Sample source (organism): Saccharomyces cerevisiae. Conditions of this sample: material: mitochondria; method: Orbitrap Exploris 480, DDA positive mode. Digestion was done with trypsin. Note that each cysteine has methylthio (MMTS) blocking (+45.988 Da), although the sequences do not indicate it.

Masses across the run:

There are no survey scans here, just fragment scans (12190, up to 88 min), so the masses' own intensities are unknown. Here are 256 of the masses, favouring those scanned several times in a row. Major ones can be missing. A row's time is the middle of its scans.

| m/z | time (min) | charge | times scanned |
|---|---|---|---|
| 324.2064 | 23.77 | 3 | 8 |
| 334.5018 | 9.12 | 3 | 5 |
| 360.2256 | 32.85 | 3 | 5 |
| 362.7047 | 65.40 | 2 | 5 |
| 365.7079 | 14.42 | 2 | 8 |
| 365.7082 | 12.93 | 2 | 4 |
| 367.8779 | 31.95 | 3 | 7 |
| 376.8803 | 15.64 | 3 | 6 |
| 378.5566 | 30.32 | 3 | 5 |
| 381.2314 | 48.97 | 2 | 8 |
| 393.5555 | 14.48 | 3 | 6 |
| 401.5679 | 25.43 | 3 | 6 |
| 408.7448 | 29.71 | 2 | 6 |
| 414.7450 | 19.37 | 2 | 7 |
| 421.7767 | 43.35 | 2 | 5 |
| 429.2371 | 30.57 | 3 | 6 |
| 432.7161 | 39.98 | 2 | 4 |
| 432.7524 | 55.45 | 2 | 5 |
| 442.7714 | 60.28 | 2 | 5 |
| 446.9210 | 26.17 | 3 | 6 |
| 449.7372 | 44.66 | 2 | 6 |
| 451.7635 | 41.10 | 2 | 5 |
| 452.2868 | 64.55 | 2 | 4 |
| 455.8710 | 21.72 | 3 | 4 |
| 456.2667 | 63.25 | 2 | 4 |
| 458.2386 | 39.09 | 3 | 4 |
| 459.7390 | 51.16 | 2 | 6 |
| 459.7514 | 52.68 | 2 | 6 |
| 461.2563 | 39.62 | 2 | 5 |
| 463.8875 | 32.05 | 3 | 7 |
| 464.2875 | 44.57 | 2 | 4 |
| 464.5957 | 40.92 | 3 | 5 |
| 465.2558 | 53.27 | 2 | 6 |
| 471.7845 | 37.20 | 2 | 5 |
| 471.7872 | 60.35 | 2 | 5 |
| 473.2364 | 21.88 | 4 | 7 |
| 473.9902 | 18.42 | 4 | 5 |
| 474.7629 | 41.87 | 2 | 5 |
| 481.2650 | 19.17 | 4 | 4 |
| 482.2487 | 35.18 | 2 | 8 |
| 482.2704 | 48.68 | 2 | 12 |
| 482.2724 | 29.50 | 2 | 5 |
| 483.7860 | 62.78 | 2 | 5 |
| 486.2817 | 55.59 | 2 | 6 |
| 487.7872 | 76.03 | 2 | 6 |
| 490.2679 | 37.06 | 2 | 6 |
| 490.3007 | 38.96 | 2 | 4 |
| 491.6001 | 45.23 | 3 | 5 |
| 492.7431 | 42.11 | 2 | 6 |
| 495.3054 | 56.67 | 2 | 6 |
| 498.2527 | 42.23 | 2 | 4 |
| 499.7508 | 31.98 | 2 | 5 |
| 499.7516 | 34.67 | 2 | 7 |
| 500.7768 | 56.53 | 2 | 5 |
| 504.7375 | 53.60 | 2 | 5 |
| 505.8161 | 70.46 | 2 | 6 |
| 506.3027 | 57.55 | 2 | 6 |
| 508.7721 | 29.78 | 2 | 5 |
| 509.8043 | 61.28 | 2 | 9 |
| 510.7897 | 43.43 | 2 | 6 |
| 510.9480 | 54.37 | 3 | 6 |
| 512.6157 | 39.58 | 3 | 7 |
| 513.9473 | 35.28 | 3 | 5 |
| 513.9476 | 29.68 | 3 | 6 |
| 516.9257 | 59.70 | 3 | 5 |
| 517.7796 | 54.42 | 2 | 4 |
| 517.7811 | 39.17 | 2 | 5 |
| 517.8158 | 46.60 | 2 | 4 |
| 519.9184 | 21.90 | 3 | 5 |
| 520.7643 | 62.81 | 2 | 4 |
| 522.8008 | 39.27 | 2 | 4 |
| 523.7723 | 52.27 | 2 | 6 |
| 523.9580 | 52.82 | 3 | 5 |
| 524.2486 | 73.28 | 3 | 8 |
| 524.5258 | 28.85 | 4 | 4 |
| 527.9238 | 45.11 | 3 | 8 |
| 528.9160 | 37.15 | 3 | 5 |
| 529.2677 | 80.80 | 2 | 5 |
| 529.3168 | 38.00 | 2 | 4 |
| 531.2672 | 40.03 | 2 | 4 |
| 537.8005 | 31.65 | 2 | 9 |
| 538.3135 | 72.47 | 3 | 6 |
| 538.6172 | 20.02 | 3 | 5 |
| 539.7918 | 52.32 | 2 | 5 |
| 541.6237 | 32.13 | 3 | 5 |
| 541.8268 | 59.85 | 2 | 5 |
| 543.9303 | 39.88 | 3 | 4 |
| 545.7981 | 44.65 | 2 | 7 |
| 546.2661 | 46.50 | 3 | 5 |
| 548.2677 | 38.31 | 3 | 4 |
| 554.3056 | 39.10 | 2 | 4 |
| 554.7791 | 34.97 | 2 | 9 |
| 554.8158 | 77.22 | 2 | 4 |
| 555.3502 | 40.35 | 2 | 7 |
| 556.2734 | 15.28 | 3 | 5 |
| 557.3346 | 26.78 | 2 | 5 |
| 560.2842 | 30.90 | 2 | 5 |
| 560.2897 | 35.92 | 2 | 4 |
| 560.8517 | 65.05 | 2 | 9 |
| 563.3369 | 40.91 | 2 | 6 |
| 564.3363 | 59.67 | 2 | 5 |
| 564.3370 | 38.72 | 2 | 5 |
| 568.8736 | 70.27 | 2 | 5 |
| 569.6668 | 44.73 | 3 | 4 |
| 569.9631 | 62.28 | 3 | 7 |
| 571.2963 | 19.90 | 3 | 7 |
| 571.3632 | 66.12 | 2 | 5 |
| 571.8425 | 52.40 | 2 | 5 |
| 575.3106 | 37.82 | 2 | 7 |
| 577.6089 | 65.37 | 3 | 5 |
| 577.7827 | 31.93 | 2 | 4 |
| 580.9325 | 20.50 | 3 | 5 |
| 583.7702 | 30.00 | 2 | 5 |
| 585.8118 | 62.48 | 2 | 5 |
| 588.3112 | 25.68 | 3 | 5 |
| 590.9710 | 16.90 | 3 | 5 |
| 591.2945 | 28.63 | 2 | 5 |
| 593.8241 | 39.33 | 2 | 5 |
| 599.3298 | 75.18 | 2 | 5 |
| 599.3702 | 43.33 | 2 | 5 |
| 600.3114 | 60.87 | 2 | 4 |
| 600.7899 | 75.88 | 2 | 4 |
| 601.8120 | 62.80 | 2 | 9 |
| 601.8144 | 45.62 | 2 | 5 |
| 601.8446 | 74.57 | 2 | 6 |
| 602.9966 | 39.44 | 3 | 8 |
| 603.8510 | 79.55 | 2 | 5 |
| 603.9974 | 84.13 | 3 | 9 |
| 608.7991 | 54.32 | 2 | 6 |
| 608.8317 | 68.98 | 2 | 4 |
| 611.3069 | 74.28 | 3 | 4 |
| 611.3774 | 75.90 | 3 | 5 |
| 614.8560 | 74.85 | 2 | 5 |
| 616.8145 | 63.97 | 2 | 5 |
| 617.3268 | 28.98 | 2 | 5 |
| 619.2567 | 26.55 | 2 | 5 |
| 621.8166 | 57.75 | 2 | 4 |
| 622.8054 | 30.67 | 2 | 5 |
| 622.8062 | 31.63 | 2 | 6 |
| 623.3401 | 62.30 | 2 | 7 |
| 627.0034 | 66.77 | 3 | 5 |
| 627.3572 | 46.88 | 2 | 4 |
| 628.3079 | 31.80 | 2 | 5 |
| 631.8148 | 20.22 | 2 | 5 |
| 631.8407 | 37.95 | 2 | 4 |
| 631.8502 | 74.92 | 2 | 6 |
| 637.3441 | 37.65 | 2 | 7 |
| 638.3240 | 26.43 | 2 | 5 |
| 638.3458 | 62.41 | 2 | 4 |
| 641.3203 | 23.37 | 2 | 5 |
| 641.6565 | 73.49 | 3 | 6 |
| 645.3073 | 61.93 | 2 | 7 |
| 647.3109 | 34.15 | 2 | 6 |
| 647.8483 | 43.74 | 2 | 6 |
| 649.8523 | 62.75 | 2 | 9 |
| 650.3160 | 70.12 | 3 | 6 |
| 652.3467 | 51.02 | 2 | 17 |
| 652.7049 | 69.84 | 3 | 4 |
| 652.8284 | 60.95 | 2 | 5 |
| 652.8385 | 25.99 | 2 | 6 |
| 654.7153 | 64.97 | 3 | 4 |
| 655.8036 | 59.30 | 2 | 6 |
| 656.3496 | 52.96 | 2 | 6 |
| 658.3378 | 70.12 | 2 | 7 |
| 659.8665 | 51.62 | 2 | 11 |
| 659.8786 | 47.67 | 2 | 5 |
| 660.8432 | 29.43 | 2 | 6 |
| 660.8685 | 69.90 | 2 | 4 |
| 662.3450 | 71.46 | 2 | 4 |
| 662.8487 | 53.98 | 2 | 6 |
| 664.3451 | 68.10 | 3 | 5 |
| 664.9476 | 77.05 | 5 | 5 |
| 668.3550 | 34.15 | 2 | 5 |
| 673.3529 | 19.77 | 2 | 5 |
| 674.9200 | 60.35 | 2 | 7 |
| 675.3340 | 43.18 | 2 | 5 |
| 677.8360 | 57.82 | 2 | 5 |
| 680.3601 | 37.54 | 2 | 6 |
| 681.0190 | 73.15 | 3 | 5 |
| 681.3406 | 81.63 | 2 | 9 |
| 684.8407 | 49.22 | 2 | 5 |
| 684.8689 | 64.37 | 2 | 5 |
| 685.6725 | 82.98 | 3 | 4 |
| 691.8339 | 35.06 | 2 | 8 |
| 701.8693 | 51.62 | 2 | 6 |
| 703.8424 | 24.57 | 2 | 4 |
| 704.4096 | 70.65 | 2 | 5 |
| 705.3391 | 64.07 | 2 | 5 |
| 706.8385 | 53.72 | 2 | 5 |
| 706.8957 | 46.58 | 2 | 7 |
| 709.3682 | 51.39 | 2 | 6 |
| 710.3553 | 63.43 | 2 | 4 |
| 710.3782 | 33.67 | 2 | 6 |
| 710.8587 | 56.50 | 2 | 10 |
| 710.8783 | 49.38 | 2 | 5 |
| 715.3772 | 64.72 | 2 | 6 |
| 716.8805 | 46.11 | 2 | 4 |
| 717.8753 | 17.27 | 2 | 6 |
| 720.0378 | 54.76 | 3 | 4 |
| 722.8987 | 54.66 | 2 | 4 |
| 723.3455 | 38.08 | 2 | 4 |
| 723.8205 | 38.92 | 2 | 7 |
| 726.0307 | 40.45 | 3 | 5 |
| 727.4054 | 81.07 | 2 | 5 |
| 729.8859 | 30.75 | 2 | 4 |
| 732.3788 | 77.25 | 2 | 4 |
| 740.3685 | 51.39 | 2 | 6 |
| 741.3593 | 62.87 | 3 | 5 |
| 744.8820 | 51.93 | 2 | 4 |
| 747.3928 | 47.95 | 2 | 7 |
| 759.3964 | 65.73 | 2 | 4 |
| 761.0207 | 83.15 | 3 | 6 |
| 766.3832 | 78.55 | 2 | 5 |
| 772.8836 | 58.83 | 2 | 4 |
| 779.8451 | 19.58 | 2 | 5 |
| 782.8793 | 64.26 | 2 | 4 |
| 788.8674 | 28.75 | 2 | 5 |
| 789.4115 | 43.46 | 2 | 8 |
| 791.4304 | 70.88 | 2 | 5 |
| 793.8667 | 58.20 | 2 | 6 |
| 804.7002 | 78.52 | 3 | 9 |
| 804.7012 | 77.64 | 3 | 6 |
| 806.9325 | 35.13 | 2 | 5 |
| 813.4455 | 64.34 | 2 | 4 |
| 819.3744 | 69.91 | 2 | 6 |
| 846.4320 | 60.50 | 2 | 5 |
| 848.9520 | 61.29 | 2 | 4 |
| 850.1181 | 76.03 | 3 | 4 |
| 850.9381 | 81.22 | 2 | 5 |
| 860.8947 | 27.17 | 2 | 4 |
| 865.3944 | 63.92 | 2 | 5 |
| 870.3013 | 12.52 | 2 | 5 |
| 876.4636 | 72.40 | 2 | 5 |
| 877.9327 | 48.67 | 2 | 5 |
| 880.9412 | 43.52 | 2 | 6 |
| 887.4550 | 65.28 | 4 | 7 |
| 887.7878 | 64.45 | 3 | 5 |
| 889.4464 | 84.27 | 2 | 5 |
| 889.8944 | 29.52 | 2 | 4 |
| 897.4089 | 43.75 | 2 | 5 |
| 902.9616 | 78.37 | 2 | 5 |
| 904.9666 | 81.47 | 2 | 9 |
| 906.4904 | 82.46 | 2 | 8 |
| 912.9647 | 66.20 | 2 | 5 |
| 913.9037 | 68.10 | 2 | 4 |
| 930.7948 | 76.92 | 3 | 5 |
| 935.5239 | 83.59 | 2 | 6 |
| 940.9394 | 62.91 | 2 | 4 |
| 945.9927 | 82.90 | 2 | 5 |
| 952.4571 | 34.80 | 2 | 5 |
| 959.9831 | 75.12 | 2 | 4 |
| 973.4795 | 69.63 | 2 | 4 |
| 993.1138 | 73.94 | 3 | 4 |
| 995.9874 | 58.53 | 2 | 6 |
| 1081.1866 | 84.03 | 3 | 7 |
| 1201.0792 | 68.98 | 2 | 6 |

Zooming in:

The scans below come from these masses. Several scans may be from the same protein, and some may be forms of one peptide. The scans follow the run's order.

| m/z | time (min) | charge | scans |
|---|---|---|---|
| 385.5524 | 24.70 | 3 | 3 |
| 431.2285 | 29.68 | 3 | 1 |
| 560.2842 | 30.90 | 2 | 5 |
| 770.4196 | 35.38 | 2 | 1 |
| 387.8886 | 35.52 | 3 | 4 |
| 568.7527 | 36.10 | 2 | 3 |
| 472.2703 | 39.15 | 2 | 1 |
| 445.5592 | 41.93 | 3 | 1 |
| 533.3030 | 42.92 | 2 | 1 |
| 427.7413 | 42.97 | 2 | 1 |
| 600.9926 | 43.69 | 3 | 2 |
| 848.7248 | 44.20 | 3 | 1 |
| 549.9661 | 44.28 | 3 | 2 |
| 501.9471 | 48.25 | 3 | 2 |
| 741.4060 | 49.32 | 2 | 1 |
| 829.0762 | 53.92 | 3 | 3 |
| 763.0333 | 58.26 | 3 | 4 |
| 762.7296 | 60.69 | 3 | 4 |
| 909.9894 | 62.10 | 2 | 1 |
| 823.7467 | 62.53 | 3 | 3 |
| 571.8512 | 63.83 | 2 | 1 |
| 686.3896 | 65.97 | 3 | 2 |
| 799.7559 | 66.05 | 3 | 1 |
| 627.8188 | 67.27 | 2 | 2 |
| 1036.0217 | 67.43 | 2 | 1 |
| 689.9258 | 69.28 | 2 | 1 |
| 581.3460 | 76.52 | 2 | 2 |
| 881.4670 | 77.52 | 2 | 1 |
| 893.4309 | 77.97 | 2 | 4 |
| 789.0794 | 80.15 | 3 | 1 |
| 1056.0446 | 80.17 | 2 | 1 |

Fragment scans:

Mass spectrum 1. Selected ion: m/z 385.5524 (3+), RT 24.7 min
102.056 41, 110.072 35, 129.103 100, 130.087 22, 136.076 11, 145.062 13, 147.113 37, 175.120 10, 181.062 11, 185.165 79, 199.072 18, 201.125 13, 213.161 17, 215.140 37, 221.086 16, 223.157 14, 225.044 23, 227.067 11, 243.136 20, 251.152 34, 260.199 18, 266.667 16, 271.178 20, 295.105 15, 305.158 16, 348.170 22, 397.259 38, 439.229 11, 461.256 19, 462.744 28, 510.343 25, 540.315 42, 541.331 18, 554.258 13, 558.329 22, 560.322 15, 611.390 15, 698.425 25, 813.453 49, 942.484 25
Peak identities: 147.113 y1, 260.199 y2, 397.259 y3, 510.343 y4, 611.390 y5, 698.425 y6, 813.453 y7, 213.161 b2, 129.103 y1-H2O, 130.087 y1-NH3, 462.744 y8-H2O^2, 439.229 b8-H2O^2, 185.165 a2, 215.140 internal TI, 223.157 internal IH-CO, 243.136 internal LE, 251.152 internal IH, 102.056 imm. E, 110.072 imm. H
Assignment: VLEDSTIHIK
Confidence: 0.99
Runners-up: none

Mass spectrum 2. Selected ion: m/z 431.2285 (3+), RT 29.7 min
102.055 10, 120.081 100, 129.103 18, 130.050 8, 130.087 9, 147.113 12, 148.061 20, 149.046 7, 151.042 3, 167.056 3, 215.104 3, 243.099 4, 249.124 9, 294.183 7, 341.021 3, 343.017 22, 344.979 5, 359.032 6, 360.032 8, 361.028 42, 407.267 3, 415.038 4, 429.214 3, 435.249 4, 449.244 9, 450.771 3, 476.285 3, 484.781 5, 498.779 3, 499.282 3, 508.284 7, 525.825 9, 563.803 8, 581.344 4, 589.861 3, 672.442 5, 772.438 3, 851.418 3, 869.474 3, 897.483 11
Peak identities: 147.113 y1, 294.183 y2, 407.267 y3, 772.438 y6, 450.771 y7^2, 508.284 y8^2, 129.103 y1-H2O, 130.087 y1-NH3, 499.282 y8-H2O^2, 563.803 y9-H2O^2, 249.124 a2, 102.055 imm. E, 120.081 imm. F
Assignment: FEDKDHLLFK
Confidence: 0.99
Runners-up: none

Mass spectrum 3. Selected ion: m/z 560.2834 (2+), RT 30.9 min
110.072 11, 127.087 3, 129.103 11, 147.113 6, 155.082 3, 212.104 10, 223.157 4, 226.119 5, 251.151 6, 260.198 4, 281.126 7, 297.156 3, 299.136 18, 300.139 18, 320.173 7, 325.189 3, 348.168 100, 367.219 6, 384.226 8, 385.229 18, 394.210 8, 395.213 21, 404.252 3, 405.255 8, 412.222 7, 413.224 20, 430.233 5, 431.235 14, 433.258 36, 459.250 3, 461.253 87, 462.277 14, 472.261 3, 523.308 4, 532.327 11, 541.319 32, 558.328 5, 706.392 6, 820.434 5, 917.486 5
Peak identities: 706.392 y6, 820.434 y7, 917.486 y8, 459.250 y8^2, 300.139 b3
Assignment: AMPNSYLPAR
Confidence: 0.90
Runners-up: none

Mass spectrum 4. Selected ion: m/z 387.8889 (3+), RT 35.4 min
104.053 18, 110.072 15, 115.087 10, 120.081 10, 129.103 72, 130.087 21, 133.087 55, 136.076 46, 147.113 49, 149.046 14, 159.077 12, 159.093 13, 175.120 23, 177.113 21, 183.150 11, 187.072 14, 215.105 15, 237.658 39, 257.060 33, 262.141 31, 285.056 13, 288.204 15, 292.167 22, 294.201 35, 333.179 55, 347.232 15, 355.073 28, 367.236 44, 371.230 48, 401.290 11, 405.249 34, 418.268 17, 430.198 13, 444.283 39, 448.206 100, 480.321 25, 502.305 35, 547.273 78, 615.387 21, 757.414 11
Peak identities: 147.113 y1, 262.141 y2, 333.179 y3, 448.206 y4, 547.273 y5, 757.414 y7, 292.167 b2, 405.249 b3, 502.305 b4, 615.387 b5, 129.103 y1-H2O, 130.087 y1-NH3, 430.198 y4-H2O, 159.077 internal DA-CO, 187.072 internal DA, 215.105 internal VD, 136.076 imm. Y
Assignment: YKLPIVDADK
Confidence: 0.99
Runners-up: none

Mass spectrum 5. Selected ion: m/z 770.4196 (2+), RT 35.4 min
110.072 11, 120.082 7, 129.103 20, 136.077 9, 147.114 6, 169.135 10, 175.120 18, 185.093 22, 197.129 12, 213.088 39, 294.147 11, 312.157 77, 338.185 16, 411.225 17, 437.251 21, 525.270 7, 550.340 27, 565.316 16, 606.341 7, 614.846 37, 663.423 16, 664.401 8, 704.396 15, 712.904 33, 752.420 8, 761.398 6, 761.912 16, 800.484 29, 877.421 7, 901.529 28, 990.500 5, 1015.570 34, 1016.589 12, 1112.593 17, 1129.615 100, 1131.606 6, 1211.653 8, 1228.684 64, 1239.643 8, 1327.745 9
Peak identities: 175.120 y1, 338.185 y2, 437.251 y3, 550.340 y4, 663.423 y5, 800.484 y6, 901.529 y7, 1015.570 y8, 1129.615 y9, 565.316 y9^2, 1228.684 y10, 614.846 y10^2, 1327.745 y11, 712.904 y12^2, 213.088 b2, 312.157 b3, 411.225 b4, 525.270 b5, 877.421 b8, 990.500 b9, 1112.593 y9-NH3, 1211.653 y10-NH3, 606.341 y10-NH3^2, 704.396 y12-NH3^2, 294.147 b3-H2O, 185.093 a2, 761.912 precursor-NH3^2, 169.135 internal PV-CO, 197.129 internal PV, 110.072 imm. H, 136.077 imm. Y
Assignment: DPVVNNTHIIVYR
Confidence: 0.99
Runners-up: none

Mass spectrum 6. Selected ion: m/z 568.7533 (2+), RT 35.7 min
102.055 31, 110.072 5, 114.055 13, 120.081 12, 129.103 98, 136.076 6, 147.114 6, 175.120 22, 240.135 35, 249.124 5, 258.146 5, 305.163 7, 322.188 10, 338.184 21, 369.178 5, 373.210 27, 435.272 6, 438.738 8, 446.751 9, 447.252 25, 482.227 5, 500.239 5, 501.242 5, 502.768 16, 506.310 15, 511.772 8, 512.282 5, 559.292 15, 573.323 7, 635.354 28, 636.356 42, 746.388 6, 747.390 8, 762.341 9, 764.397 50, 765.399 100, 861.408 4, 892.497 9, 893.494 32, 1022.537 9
Peak identities: 147.114 y1, 373.210 y3, 573.323 y5, 129.103 y1-H2O, 258.146 y2-H2O, 102.055 a1
Assignment: ECDGITVPEK
Confidence: 0.90
Runners-up: none

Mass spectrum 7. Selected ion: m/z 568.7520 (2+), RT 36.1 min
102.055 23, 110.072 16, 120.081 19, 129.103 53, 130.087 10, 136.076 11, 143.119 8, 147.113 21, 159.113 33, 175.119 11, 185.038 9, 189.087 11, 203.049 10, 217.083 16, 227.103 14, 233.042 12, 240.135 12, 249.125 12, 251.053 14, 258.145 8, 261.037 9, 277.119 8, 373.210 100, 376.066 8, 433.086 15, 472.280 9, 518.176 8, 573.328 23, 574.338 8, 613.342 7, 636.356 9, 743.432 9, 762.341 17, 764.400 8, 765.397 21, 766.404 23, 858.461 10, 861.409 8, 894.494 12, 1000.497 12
The same precursor as scan 6 and at about the same time. Shared peaks include scan 6's y1, y3 and y5.
Peak identities: 147.113 y1, 373.210 y3, 472.280 y4, 573.328 y5, 743.432 y7, 858.461 y8, 129.103 y1-H2O, 130.087 y1-NH3, 258.145 y2-H2O, 261.037 b2-H2O, 376.066 b3-H2O, 433.086 b4-H2O, 102.055 a1, 251.053 a2
Assignment: ECDGITVPEK
Confidence: 0.99
Runners-up: none

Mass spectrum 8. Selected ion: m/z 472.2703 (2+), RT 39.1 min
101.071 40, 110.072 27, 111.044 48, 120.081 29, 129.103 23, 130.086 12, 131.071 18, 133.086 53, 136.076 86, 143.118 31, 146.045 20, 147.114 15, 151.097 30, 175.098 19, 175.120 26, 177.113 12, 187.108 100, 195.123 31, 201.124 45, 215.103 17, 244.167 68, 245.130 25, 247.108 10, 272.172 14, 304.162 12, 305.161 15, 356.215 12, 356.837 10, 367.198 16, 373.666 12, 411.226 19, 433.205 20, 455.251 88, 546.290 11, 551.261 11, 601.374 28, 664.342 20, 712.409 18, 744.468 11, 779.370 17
Peak identities: 147.114 y1, 244.167 y2, 601.374 y5, 215.103 b2, 129.103 y1-H2O, 130.086 y1-NH3, 712.409 y6-NH3, 187.108 a2, 101.071 imm. Q, 120.081 imm. F
Assignment: DVQPFIPK
Confidence: 0.90
Runners-up: none

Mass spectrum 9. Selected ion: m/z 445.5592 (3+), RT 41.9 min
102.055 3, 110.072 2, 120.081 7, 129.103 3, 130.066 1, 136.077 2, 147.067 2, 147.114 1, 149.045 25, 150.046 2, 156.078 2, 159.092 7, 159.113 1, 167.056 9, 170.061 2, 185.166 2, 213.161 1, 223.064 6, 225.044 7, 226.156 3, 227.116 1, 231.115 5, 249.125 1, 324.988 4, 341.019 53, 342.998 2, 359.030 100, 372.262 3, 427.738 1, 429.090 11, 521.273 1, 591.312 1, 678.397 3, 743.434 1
Peak identities: 147.114 y1, 372.262 y3, 743.434 y6, 129.103 y1-H2O, 427.738 y7-H2O^2, 521.273 y8-NH3^2, 102.055 a1, 249.125 a2, 120.081 imm. F, 159.092 imm. W
Assignment: EFWEEELPKK
Confidence: 0.90
Runners-up: none

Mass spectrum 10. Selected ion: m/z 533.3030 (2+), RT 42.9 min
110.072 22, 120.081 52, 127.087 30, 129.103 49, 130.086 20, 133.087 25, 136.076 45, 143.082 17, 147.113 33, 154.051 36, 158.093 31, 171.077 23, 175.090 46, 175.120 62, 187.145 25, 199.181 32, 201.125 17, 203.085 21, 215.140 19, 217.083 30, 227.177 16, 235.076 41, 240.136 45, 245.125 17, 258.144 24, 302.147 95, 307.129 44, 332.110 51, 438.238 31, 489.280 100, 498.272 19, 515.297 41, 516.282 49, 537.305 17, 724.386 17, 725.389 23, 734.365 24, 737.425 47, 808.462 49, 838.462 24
Peak identities: 147.113 y1, 438.238 y3, 537.305 y4, 737.425 y6, 808.462 y7, 258.144 b3, 129.103 y1-H2O, 130.086 y1-NH3, 240.136 b3-H2O, 136.076 imm. Y
Assignment: GSLASLVYQK
Confidence: 0.99
Runners-up: none

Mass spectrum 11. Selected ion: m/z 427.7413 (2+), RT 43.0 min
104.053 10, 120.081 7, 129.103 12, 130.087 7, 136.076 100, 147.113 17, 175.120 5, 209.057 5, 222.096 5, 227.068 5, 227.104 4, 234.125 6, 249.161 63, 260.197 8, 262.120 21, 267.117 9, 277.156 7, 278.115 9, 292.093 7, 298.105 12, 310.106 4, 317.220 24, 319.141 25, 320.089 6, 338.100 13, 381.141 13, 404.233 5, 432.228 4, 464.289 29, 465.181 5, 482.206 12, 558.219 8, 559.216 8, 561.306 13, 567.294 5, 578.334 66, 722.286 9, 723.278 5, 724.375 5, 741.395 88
Peak identities: 147.113 y1, 260.197 y2, 317.220 y3, 464.289 y4, 578.334 y5, 741.395 y6, 277.156 b2, 129.103 y1-H2O, 130.087 y1-NH3, 561.306 y5-NH3, 724.375 y6-NH3, 249.161 a2, 234.125 internal NF-CO, 262.120 internal NF, 278.115 internal YN, 319.141 internal NFG, 432.228 internal NFGI, 482.206 internal YNFG, 120.081 imm. F, 136.076 imm. Y
Assignment: LYNFGIK
Confidence: 0.99
Runners-up: none

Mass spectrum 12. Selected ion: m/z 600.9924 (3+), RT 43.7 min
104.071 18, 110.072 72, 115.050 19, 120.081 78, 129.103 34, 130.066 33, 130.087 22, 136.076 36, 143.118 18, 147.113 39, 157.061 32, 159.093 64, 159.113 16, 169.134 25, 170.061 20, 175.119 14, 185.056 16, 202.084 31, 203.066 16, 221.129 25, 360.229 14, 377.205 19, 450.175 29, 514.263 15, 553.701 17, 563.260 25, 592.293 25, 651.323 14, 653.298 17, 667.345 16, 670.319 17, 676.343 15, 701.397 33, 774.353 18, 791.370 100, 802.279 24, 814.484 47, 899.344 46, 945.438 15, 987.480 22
Peak identities: 147.113 y1, 360.229 y3, 701.397 y6, 814.484 y7, 563.260 b4, 676.343 b5, 791.370 b6, 129.103 y1-H2O, 130.087 y1-NH3, 136.076 imm. Y
Assignment: YRENLDPVLNNINVK
Confidence: 0.99
Runners-up: none

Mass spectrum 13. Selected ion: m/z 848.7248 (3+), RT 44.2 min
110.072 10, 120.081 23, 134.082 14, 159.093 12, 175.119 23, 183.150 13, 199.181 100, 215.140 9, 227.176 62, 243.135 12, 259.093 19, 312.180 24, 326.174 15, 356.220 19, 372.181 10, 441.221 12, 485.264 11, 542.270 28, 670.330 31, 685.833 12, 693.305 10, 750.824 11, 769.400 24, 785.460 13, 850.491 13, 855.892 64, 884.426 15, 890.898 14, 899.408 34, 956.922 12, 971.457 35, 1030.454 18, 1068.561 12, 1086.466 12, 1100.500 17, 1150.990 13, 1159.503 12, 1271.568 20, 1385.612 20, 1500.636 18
Peak identities: 175.119 y1, 312.180 y2, 441.221 y3, 542.270 y4, 670.330 y5, 769.400 y6, 884.426 y7, 971.457 y8, 1100.500 y9, 1271.568 y11, 1385.612 y12, 693.305 y12^2, 1500.636 y13, 750.824 y13^2, 855.892 y15^2, 899.408 y16^2, 956.922 y17^2, 1030.454 y18^2, 1159.503 y20^2, 227.176 b2, 356.220 b3, 485.264 b4, 890.898 y16-NH3^2, 1086.466 y19-NH3^2, 1150.990 y20-NH3^2, 199.181 a2, 215.140 internal LE-CO, 243.135 internal LE, 259.093 internal EE, 326.174 internal PID, 372.181 internal LEE, 110.072 imm. H, 120.081 imm. F
Assignment: LLEEFDSPIDNGNESDVQTEHR
Confidence: 0.99
Runners-up: none

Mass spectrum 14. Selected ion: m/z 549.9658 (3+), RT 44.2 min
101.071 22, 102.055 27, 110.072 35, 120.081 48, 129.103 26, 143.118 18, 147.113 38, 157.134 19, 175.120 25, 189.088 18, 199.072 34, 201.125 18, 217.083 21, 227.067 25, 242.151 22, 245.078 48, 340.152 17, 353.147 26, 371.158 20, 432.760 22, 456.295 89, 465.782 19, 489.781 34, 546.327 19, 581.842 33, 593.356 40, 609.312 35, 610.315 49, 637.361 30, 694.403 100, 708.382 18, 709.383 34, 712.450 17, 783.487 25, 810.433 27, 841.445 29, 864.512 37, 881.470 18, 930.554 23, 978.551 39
Peak identities: 175.120 y1, 456.295 y4, 593.356 y5, 694.403 y6, 864.512 y8, 432.760 y8^2, 978.551 y9, 489.781 y9^2, 546.327 y10^2, 581.842 y11^2, 245.078 b2, 637.361 y12-NH3^2, 227.067 b2-H2O, 340.152 b3-H2O, 102.055 a1, 217.083 a2, 242.151 internal LQ, 101.071 imm. Q, 110.072 imm. H
Assignment: EDLQALNGITHPAIR
Confidence: 0.99
Runners-up: none

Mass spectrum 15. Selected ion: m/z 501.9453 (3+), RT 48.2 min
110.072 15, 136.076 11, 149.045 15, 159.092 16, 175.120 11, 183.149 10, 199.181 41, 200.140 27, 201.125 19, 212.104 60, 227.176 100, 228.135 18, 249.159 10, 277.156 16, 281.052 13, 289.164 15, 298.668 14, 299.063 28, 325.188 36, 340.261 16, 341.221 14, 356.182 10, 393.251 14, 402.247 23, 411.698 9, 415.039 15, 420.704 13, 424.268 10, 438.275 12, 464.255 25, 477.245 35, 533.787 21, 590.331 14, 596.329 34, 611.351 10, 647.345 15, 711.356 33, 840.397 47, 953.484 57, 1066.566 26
Peak identities: 175.120 y1, 289.164 y2, 402.247 y3, 596.329 y5, 298.668 y5^2, 711.356 y6, 356.182 y6^2, 840.397 y7, 420.704 y7^2, 953.484 y8, 477.245 y8^2, 1066.566 y9, 533.787 y9^2, 590.331 y10^2, 647.345 y11^2, 464.255 y12^3, 325.188 b3, 438.275 b4, 411.698 y7-H2O^2, 183.149 a2, 199.181 internal LL-CO, 200.140 internal NL-CO, 212.104 internal PN, 227.176 internal LL, 228.135 internal NL, 340.261 internal LLL, 341.221 internal NLL, 110.072 imm. H
Assignment: IPNLLLEDGHLNR
Confidence: 0.99
Runners-up: none

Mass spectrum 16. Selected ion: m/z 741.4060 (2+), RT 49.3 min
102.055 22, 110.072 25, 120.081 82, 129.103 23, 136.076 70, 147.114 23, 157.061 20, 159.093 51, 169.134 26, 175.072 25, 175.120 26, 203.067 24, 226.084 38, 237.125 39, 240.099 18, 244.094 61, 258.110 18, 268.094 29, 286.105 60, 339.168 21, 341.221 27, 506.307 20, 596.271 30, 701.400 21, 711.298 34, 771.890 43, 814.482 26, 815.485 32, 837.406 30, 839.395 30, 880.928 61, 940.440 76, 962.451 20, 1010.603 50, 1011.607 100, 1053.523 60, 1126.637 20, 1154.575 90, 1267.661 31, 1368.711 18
Against scan 12, the neutral mass is about 319.16 Da lighter. Shared peaks include scan 12's y1, y6 and y7.
Peak identities: 147.114 y1, 701.400 y6, 814.482 y7, 1010.603 y9, 244.094 b2, 129.103 y1-H2O, 226.084 b2-H2O, 339.168 b3-H2O, 102.055 a1
Assignment: ENLDPVLNNINVK
Confidence: 0.90
Runners-up: none

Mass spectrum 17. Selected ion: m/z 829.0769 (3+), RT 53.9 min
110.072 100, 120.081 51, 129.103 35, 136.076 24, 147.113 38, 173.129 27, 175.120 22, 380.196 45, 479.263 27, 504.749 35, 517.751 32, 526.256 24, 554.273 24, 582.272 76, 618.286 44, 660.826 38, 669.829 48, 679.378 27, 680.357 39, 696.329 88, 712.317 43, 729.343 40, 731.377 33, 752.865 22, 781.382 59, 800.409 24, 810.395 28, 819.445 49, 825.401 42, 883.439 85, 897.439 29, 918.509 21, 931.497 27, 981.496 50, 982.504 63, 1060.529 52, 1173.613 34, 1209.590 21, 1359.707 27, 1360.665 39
Peak identities: 147.113 y1, 479.263 y4, 679.378 y6, 883.439 y8, 982.504 y9, 1360.665 y13, 380.196 b3, 729.343 b6, 129.103 y1-H2O, 819.445 y8-CH4SO, 918.509 y9-CH4SO, 810.395 b7-H2O, 504.749 b9-H2O^2, 669.829 b13-H2O^2, 110.072 imm. H, 120.081 imm. F
Assignment: ELHPDHVPTVGSSFVGM[+15.9949]SLFNAK
Confidence: 0.90
Runners-up: none

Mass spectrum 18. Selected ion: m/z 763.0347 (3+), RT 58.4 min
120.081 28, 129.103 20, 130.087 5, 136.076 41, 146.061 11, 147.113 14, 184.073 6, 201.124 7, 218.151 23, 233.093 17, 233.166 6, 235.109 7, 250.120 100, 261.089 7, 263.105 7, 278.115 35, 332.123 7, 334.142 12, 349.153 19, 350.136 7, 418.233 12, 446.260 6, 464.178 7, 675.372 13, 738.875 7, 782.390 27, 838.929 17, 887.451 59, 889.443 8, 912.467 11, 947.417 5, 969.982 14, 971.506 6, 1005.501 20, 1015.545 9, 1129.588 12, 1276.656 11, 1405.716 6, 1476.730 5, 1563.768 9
Peak identities: 147.113 y1, 218.151 y2, 418.233 y4, 675.372 y7, 887.451 y9, 1015.545 y10, 1129.588 y11, 1276.656 y12, 1405.716 y13, 1476.730 y14, 738.875 y14^2, 1563.768 y15, 782.390 y15^2, 838.929 y16^2, 912.467 y17^2, 969.982 y18^2, 1005.501 y19^2, 278.115 b2, 349.153 b3, 464.178 b4, 129.103 y1-H2O, 130.087 y1-NH3, 201.124 y2-NH3, 261.089 b2-NH3, 332.123 b3-NH3, 250.120 a2, 235.109 internal YA, 263.105 internal DF, 334.142 internal ADF, 350.136 internal YAD, 120.081 imm. F, 136.076 imm. Y
Assignment: NYADFISAEFNKPDGTVAEAK
Confidence: 0.99
Runners-up: none

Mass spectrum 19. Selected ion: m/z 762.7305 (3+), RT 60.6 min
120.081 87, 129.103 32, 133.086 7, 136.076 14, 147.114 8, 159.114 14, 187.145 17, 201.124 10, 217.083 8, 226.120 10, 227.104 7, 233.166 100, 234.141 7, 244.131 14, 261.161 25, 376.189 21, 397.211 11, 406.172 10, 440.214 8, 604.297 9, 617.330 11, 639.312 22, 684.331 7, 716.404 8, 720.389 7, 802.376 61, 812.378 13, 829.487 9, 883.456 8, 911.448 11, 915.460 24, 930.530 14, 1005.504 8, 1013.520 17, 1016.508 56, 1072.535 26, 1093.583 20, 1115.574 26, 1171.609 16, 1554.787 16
Peak identities: 147.114 y1, 234.141 y2, 397.211 y3, 639.312 y5, 802.376 y6, 915.460 y7, 1016.508 y8, 1115.574 y9, 1554.787 y13, 1013.520 y17^2, 261.161 b2, 376.189 b3, 604.297 b5, 1072.535 b9, 1171.609 b10, 129.103 y1-H2O, 233.166 a2, 201.124 internal VT, 244.131 internal DK, 406.172 internal YNQ, 440.214 internal PDQV, 120.081 imm. F, 136.076 imm. Y
Assignment: FIDLDKPDQVVTIYNQYSK
Confidence: 0.90
Runners-up: none

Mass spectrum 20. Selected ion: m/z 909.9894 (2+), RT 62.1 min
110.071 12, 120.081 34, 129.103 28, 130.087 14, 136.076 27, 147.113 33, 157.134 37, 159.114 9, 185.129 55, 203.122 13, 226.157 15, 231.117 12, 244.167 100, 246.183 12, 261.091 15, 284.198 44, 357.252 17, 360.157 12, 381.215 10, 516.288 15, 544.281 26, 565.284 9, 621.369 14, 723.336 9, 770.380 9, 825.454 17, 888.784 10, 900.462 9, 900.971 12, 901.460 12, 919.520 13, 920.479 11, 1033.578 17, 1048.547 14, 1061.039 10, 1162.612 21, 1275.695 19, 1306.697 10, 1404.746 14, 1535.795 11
Peak identities: 147.113 y1, 244.167 y2, 357.252 y3, 621.369 y5, 919.520 y8, 1033.578 y9, 1162.612 y10, 1275.695 y11, 1404.746 y12, 1535.795 y13, 185.129 b2, 284.198 b3, 544.281 b5, 900.462 b8, 129.103 y1-H2O, 130.087 y1-NH3, 226.157 y2-H2O, 157.134 a2, 516.288 a5, 900.971 precursor-H2O^2, 901.460 precursor-NH3^2, 203.122 internal VM-CO, 231.117 internal VM, 261.091 internal ME, 136.076 imm. Y
Assignment: AIVMELENGQITYIPK
Confidence: 0.99
Runners-up: none

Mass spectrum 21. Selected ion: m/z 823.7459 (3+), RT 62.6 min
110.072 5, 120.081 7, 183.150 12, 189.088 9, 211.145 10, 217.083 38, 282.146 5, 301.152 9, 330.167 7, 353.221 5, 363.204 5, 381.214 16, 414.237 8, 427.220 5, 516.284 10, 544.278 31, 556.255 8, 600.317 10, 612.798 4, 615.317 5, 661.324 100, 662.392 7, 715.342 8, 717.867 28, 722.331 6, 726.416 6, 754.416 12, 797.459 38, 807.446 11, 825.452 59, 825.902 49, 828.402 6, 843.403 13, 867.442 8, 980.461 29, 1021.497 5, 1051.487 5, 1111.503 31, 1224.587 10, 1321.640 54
Peak identities: 867.442 y8, 828.402 b7, 110.072 imm. H, 120.081 imm. F
Assignment: ELHPDHVPTVGSSFVGMSLFNAK
Confidence: 0.60
Runners-up: none

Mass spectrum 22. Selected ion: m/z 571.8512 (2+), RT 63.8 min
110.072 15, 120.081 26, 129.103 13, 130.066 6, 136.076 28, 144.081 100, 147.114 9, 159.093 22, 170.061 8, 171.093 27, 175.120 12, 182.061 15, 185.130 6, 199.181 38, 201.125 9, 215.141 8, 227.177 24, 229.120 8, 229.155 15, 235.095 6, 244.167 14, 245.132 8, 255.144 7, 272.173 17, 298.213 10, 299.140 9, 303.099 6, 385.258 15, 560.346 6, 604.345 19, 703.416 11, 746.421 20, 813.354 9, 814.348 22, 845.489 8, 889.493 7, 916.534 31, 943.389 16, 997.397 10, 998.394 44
Peak identities: 147.114 y1, 560.346 y5, 746.421 y6, 845.489 y7, 916.534 y8, 227.177 b2, 298.213 b3, 129.103 y1-H2O, 199.181 a2, 159.093 imm. W
Assignment: ILAVWNSVIK
Confidence: 0.99
Runners-up: none

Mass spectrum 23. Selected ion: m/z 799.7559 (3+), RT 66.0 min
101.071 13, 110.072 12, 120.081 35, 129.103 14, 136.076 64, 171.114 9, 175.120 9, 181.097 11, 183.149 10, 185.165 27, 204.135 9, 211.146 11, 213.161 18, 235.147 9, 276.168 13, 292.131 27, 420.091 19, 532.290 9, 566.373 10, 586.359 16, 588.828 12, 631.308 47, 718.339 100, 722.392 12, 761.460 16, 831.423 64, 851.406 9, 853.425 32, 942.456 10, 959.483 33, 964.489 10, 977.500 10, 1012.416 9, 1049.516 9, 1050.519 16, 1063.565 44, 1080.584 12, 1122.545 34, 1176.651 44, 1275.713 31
Peak identities: 175.120 y1, 276.168 y2, 631.308 y5, 718.339 y6, 831.423 y7, 959.483 y8, 1122.545 y9, 964.489 y16^2, 213.161 b2, 722.392 b7, 853.425 b8, 1063.565 b10, 532.290 b10^2, 1176.651 b11, 588.828 b11^2, 1275.713 b12, 942.456 y8-NH3, 185.165 a2, 171.114 internal LG, 183.149 internal PI-CO, 211.146 internal PI, 292.131 internal YQ, 586.359 internal PILVY, 101.071 imm. Q, 110.072 imm. H, 136.076 imm. Y
Assignment: VILGSDHMPILVYQISPEETR
Confidence: 0.99
Runners-up: none

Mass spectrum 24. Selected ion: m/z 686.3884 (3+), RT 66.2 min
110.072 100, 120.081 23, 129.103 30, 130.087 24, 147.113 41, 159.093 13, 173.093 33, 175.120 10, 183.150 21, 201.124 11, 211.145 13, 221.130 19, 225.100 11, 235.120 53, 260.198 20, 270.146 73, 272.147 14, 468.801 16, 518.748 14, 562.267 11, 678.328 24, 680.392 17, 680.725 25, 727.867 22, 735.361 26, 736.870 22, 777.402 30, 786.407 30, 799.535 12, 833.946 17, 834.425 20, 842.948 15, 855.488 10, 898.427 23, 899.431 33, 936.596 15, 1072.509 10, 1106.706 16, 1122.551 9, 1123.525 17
Peak identities: 147.113 y1, 260.198 y2, 799.535 y7, 936.596 y8, 468.801 y8^2, 1106.706 y10, 855.488 y17^2, 235.120 b2, 736.870 b15^2, 786.407 b16^2, 842.948 b17^2, 129.103 y1-H2O, 130.087 y1-NH3, 678.328 b14-H2O^2, 727.867 b15-H2O^2, 777.402 b16-H2O^2, 833.946 b17-H2O^2, 680.392 precursor-H2O^3, 680.725 precursor-NH3^3, 183.150 internal PL-CO, 201.124 internal TV, 211.145 internal PL, 110.072 imm. H
Assignment: HPLTGGGMTVGLHDVVLLIK
Confidence: 0.99
Runners-up: none

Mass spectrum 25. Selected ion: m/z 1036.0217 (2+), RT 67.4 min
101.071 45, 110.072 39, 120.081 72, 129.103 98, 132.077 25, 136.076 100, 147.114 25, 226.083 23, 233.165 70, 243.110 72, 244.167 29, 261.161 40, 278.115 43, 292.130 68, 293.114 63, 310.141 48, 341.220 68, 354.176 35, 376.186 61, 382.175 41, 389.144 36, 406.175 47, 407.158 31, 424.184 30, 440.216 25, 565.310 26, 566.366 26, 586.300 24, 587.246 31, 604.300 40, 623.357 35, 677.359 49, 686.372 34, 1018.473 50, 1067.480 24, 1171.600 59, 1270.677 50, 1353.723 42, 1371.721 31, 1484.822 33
Compared with scan 19, the neutral mass is about 215.14 Da lighter. The peaks in common include scan 19's b2, b3, b5 and b10. Moved by the same mass: scan 19's y6 to 587.246 (y4 here).
Peak identities: 310.141 y2, 424.184 y3, 587.246 y4, 261.161 b2, 376.186 b3, 604.300 b5, 1171.600 b10, 586.300 b10^2, 1270.677 b11, 1371.721 b12, 686.372 b12^2, 1484.822 b13, 292.130 y2-H2O, 293.114 y2-NH3, 406.175 y3-H2O, 407.158 y3-NH3, 1353.723 b12-H2O, 677.359 b12-H2O^2, 233.165 a2, 243.110 internal NQ, 278.115 internal YN, 440.216 internal PDQV, 101.071 imm. Q, 120.081 imm. F, 136.076 imm. Y
Assignment: FIDLDKPDQVVTIYNQY
Confidence: 0.99
Runners-up: none

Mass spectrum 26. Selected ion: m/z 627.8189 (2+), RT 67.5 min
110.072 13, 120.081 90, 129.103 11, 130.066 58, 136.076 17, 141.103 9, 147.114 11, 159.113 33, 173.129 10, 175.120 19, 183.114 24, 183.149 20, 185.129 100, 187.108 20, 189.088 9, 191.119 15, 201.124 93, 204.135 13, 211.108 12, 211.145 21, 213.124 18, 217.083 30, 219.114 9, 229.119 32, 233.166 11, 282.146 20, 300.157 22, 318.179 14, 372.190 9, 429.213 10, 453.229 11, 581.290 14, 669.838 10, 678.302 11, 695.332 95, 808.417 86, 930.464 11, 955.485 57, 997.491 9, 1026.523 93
Peak identities: 175.120 y1, 453.229 y3, 581.290 y4, 695.332 y5, 808.417 y6, 955.485 y7, 1026.523 y8, 229.119 b2, 300.157 b3, 678.302 y5-NH3, 211.108 b2-H2O, 282.146 b3-H2O, 429.213 b4-H2O, 201.124 a2, 191.119 internal AF-CO, 219.114 internal AF, 120.081 imm. F
Assignment: EVAFINQFMR
Confidence: 0.99
Runners-up: none

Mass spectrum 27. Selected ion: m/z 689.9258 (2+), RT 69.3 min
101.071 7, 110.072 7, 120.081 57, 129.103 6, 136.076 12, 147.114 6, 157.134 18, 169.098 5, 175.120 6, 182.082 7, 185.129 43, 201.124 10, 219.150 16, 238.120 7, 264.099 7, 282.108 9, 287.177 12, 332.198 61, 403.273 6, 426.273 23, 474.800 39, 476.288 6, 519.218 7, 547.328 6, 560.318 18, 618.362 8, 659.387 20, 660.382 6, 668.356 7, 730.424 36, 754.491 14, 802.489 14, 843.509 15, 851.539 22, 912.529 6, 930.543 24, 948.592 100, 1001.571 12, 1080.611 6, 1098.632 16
Peak identities: 147.114 y1, 754.491 y8, 851.539 y9, 426.273 y9^2, 948.592 y10, 474.800 y10^2, 185.129 b2, 332.198 b3, 129.103 y1-H2O, 157.134 a2, 476.288 internal PPPIA, 547.328 internal PPPIAA, 120.081 imm. F
Assignment: AIFVPPPIAAAAIK
Confidence: 0.90
Runners-up: none

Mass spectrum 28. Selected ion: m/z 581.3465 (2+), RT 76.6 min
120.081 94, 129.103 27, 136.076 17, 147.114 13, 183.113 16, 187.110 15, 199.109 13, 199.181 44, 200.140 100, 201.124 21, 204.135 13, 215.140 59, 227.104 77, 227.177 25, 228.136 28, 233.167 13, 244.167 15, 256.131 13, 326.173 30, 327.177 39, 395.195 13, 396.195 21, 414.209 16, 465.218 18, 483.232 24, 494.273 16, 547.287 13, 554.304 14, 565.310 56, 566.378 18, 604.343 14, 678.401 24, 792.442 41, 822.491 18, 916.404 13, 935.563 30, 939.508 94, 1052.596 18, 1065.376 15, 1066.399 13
Peak identities: 147.114 y1, 204.135 y2, 228.136 b2, 129.103 y1-H2O, 187.110 y2-NH3, 200.140 a2, 136.076 imm. Y
Assignment: NIIEYVLIGK
Confidence: 0.90
Runners-up: none

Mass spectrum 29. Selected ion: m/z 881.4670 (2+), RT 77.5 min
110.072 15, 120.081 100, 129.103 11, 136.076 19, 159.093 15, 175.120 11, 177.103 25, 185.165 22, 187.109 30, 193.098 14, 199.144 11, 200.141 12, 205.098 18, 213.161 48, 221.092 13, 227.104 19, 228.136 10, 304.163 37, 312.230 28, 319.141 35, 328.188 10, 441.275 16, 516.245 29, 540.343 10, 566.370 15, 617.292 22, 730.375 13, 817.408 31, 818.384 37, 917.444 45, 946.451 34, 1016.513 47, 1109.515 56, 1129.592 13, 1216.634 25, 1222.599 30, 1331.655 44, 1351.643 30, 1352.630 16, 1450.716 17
Peak identities: 175.120 y1, 304.163 y2, 516.245 y4, 617.292 y5, 730.375 y6, 817.408 y7, 946.451 y8, 1109.515 y9, 1222.599 y10, 1351.643 y11, 1450.716 y12, 213.161 b2, 312.230 b3, 540.343 b5, 185.165 a2, 199.144 internal VV, 328.188 internal VVE, 441.275 internal VVEL, 136.076 imm. Y
Assignment: LVVVELYESLTPDER
Confidence: 0.99
Runners-up: none

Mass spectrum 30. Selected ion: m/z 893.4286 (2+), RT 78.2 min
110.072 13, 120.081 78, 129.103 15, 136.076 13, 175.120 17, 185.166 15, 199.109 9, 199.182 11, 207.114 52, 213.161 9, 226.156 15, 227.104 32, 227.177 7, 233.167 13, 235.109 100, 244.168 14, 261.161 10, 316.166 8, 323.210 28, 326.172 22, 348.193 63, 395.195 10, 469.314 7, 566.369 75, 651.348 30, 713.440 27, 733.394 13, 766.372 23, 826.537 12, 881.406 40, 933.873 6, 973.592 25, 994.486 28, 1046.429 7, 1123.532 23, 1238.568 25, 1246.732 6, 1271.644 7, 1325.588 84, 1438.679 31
Peak identities: 175.120 y1, 651.348 y5, 766.372 y6, 881.406 y7, 994.486 y8, 1123.532 y9, 1238.568 y10, 1325.588 y11, 1438.679 y12, 235.109 b2, 348.193 b3, 207.114 a2, 199.182 internal LL-CO, 227.177 internal LL, 233.167 internal FL-CO, 261.161 internal FL, 120.081 imm. F
Assignment: SFLLSDEIDDSFIER
Confidence: 0.99
Runners-up: none

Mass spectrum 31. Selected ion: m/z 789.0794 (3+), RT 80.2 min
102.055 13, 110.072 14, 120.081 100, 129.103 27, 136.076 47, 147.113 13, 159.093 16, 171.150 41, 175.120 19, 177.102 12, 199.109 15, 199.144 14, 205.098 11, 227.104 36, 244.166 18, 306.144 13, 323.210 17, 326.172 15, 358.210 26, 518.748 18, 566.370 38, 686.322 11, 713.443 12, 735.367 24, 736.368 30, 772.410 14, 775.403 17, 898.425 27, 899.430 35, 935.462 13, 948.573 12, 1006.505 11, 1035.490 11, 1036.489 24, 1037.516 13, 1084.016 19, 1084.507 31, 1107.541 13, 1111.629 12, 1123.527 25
Peak identities: 147.113 y1, 358.210 y3, 772.410 y6, 935.462 y7, 1006.505 y8, 1107.541 y9, 1111.629 b10, 129.103 y1-H2O, 899.430 y15-H2O^2, 326.172 internal DLP, 102.055 imm. E, 120.081 imm. F, 136.076 imm. Y, 159.093 imm. W
Assignment: KPLNPVLGEYFTAYWDLPNK
Confidence: 0.90
Runners-up: none

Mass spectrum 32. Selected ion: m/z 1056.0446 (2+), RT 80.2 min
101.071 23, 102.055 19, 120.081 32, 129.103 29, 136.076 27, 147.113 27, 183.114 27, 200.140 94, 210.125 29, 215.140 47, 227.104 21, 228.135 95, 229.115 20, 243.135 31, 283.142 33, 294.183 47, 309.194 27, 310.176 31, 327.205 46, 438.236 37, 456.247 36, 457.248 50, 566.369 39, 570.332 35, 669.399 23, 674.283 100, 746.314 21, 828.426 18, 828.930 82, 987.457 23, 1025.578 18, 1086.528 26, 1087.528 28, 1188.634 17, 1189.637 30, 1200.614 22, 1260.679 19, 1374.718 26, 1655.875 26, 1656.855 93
Peak identities: 147.113 y1, 294.183 y2, 457.248 y3, 570.332 y4, 669.399 y5, 1025.578 y8, 1188.634 y9, 828.426 y14^2, 228.135 b2, 327.205 b3, 456.247 b4, 1086.528 b10, 129.103 y1-H2O, 210.125 b2-H2O, 309.194 b3-H2O, 310.176 b3-NH3, 438.236 b4-H2O, 101.071 a1, 200.140 a2, 227.104 internal EP, 283.142 internal PGQ, 102.055 imm. E, 120.081 imm. F, 136.076 imm. Y, 1087.528 b10 isotope
Assignment: QVVEPGQNAYDQIVLYFK
Confidence: 0.99
Runners-up: none

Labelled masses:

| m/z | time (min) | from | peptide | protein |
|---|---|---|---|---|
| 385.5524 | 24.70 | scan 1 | VLEDSTIHIK | ERG1 |
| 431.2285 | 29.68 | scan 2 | FEDKDHLLFK | EMC1 |
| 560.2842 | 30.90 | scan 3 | AMPNSYLPAR | ERG1 |
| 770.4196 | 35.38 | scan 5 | DPVVNNTHIIVYR | PHO86 |
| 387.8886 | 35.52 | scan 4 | YKLPIVDADK | CAB5 |
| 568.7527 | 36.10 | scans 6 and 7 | ECDGITVPEK | MSC6 |
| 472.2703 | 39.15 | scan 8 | DVQPFIPK | ERG1 |
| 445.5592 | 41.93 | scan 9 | EFWEEELPKK | MSC6 |
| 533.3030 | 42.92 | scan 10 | GSLASLVYQK | BPT1 |
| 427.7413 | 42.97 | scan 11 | LYNFGIK | RSM18 |
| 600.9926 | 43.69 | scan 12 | YRENLDPVLNNINVK | BPT1 |
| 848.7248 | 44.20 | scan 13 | LLEEFDSPIDNGNESDVQTEHR | BPT1 |
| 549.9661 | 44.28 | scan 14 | EDLQALNGITHPAIR | CAB5 |
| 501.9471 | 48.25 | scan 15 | IPNLLLEDGHLNR | CAB5 |
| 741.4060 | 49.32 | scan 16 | ENLDPVLNNINVK | BPT1 |
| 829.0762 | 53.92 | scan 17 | ELHPDHVPTVGSSFVGM[+15.9949]SLFNAK | ERG1 |
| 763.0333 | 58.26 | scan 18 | NYADFISAEFNKPDGTVAEAK | MSC6 |
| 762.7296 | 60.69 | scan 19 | FIDLDKPDQVVTIYNQYSK | MSC6 |
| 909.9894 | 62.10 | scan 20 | AIVMELENGQITYIPK | EMC1 |
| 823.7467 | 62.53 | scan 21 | ELHPDHVPTVGSSFVGMSLFNAK (uncertain) | ERG1, if the peptide is right |
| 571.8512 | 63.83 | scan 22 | ILAVWNSVIK | MSC6 |
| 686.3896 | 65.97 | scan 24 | HPLTGGGMTVGLHDVVLLIK | ERG1 |
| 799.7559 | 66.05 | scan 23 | VILGSDHMPILVYQISPEETR | ERG1 |
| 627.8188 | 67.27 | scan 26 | EVAFINQFMR | MSC6 |
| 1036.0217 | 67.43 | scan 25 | FIDLDKPDQVVTIYNQY | MSC6 |
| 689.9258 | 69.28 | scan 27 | AIFVPPPIAAAAIK | LSC1 |
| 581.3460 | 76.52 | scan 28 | NIIEYVLIGK | BPT1 |
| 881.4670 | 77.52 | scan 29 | LVVVELYESLTPDER | EMC1 |
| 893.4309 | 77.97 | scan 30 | SFLLSDEIDDSFIER | BPT1 |
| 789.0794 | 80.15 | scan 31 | KPLNPVLGEYFTAYWDLPNK | OSH6 |
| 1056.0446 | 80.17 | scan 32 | QVVEPGQNAYDQIVLYFK | CAB5 |

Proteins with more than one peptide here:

- Scans 1, 3, 8, 17, 23 and 24: 6 peptides of Squalene epoxidase ERG1 (ERG1, P32476). These scans cover residues 126-135, 218-240, 249-269, 290-297, 314-323 and 341-360 of its 496 residues. Scan 21 may belong here too.
- Scans 2, 20 and 29: 3 peptides of ER membrane protein complex subunit 1 (EMC1, P25574). These scans cover residues 396-405, 557-571 and 620-635 of its 760 residues.
- Scans 4, 14, 15 and 32: 4 peptides of Dephospho-CoA kinase CAB5 (CAB5, Q03941). These scans cover residues 25-34, 38-55, 58-70 and 82-96 of its 241 residues.
- Scans 6, 7, 9, 18, 19, 22, 25 and 26: 7 peptides of Meiotic sister-chromatid recombination protein 6, mitochondrial (MSC6, Q08818). These scans cover residues 306-324, 355-364, 392-401, 547-567, 652-661 and 681-690 of its 692 residues.
- Scans 10, 12, 13, 16, 28 and 30: 6 peptides of Bile pigment transporter 1 (BPT1, P14772). These scans cover residues 367-376, 588-602, 807-816, 871-892 and 1311-1325 of its 1559 residues.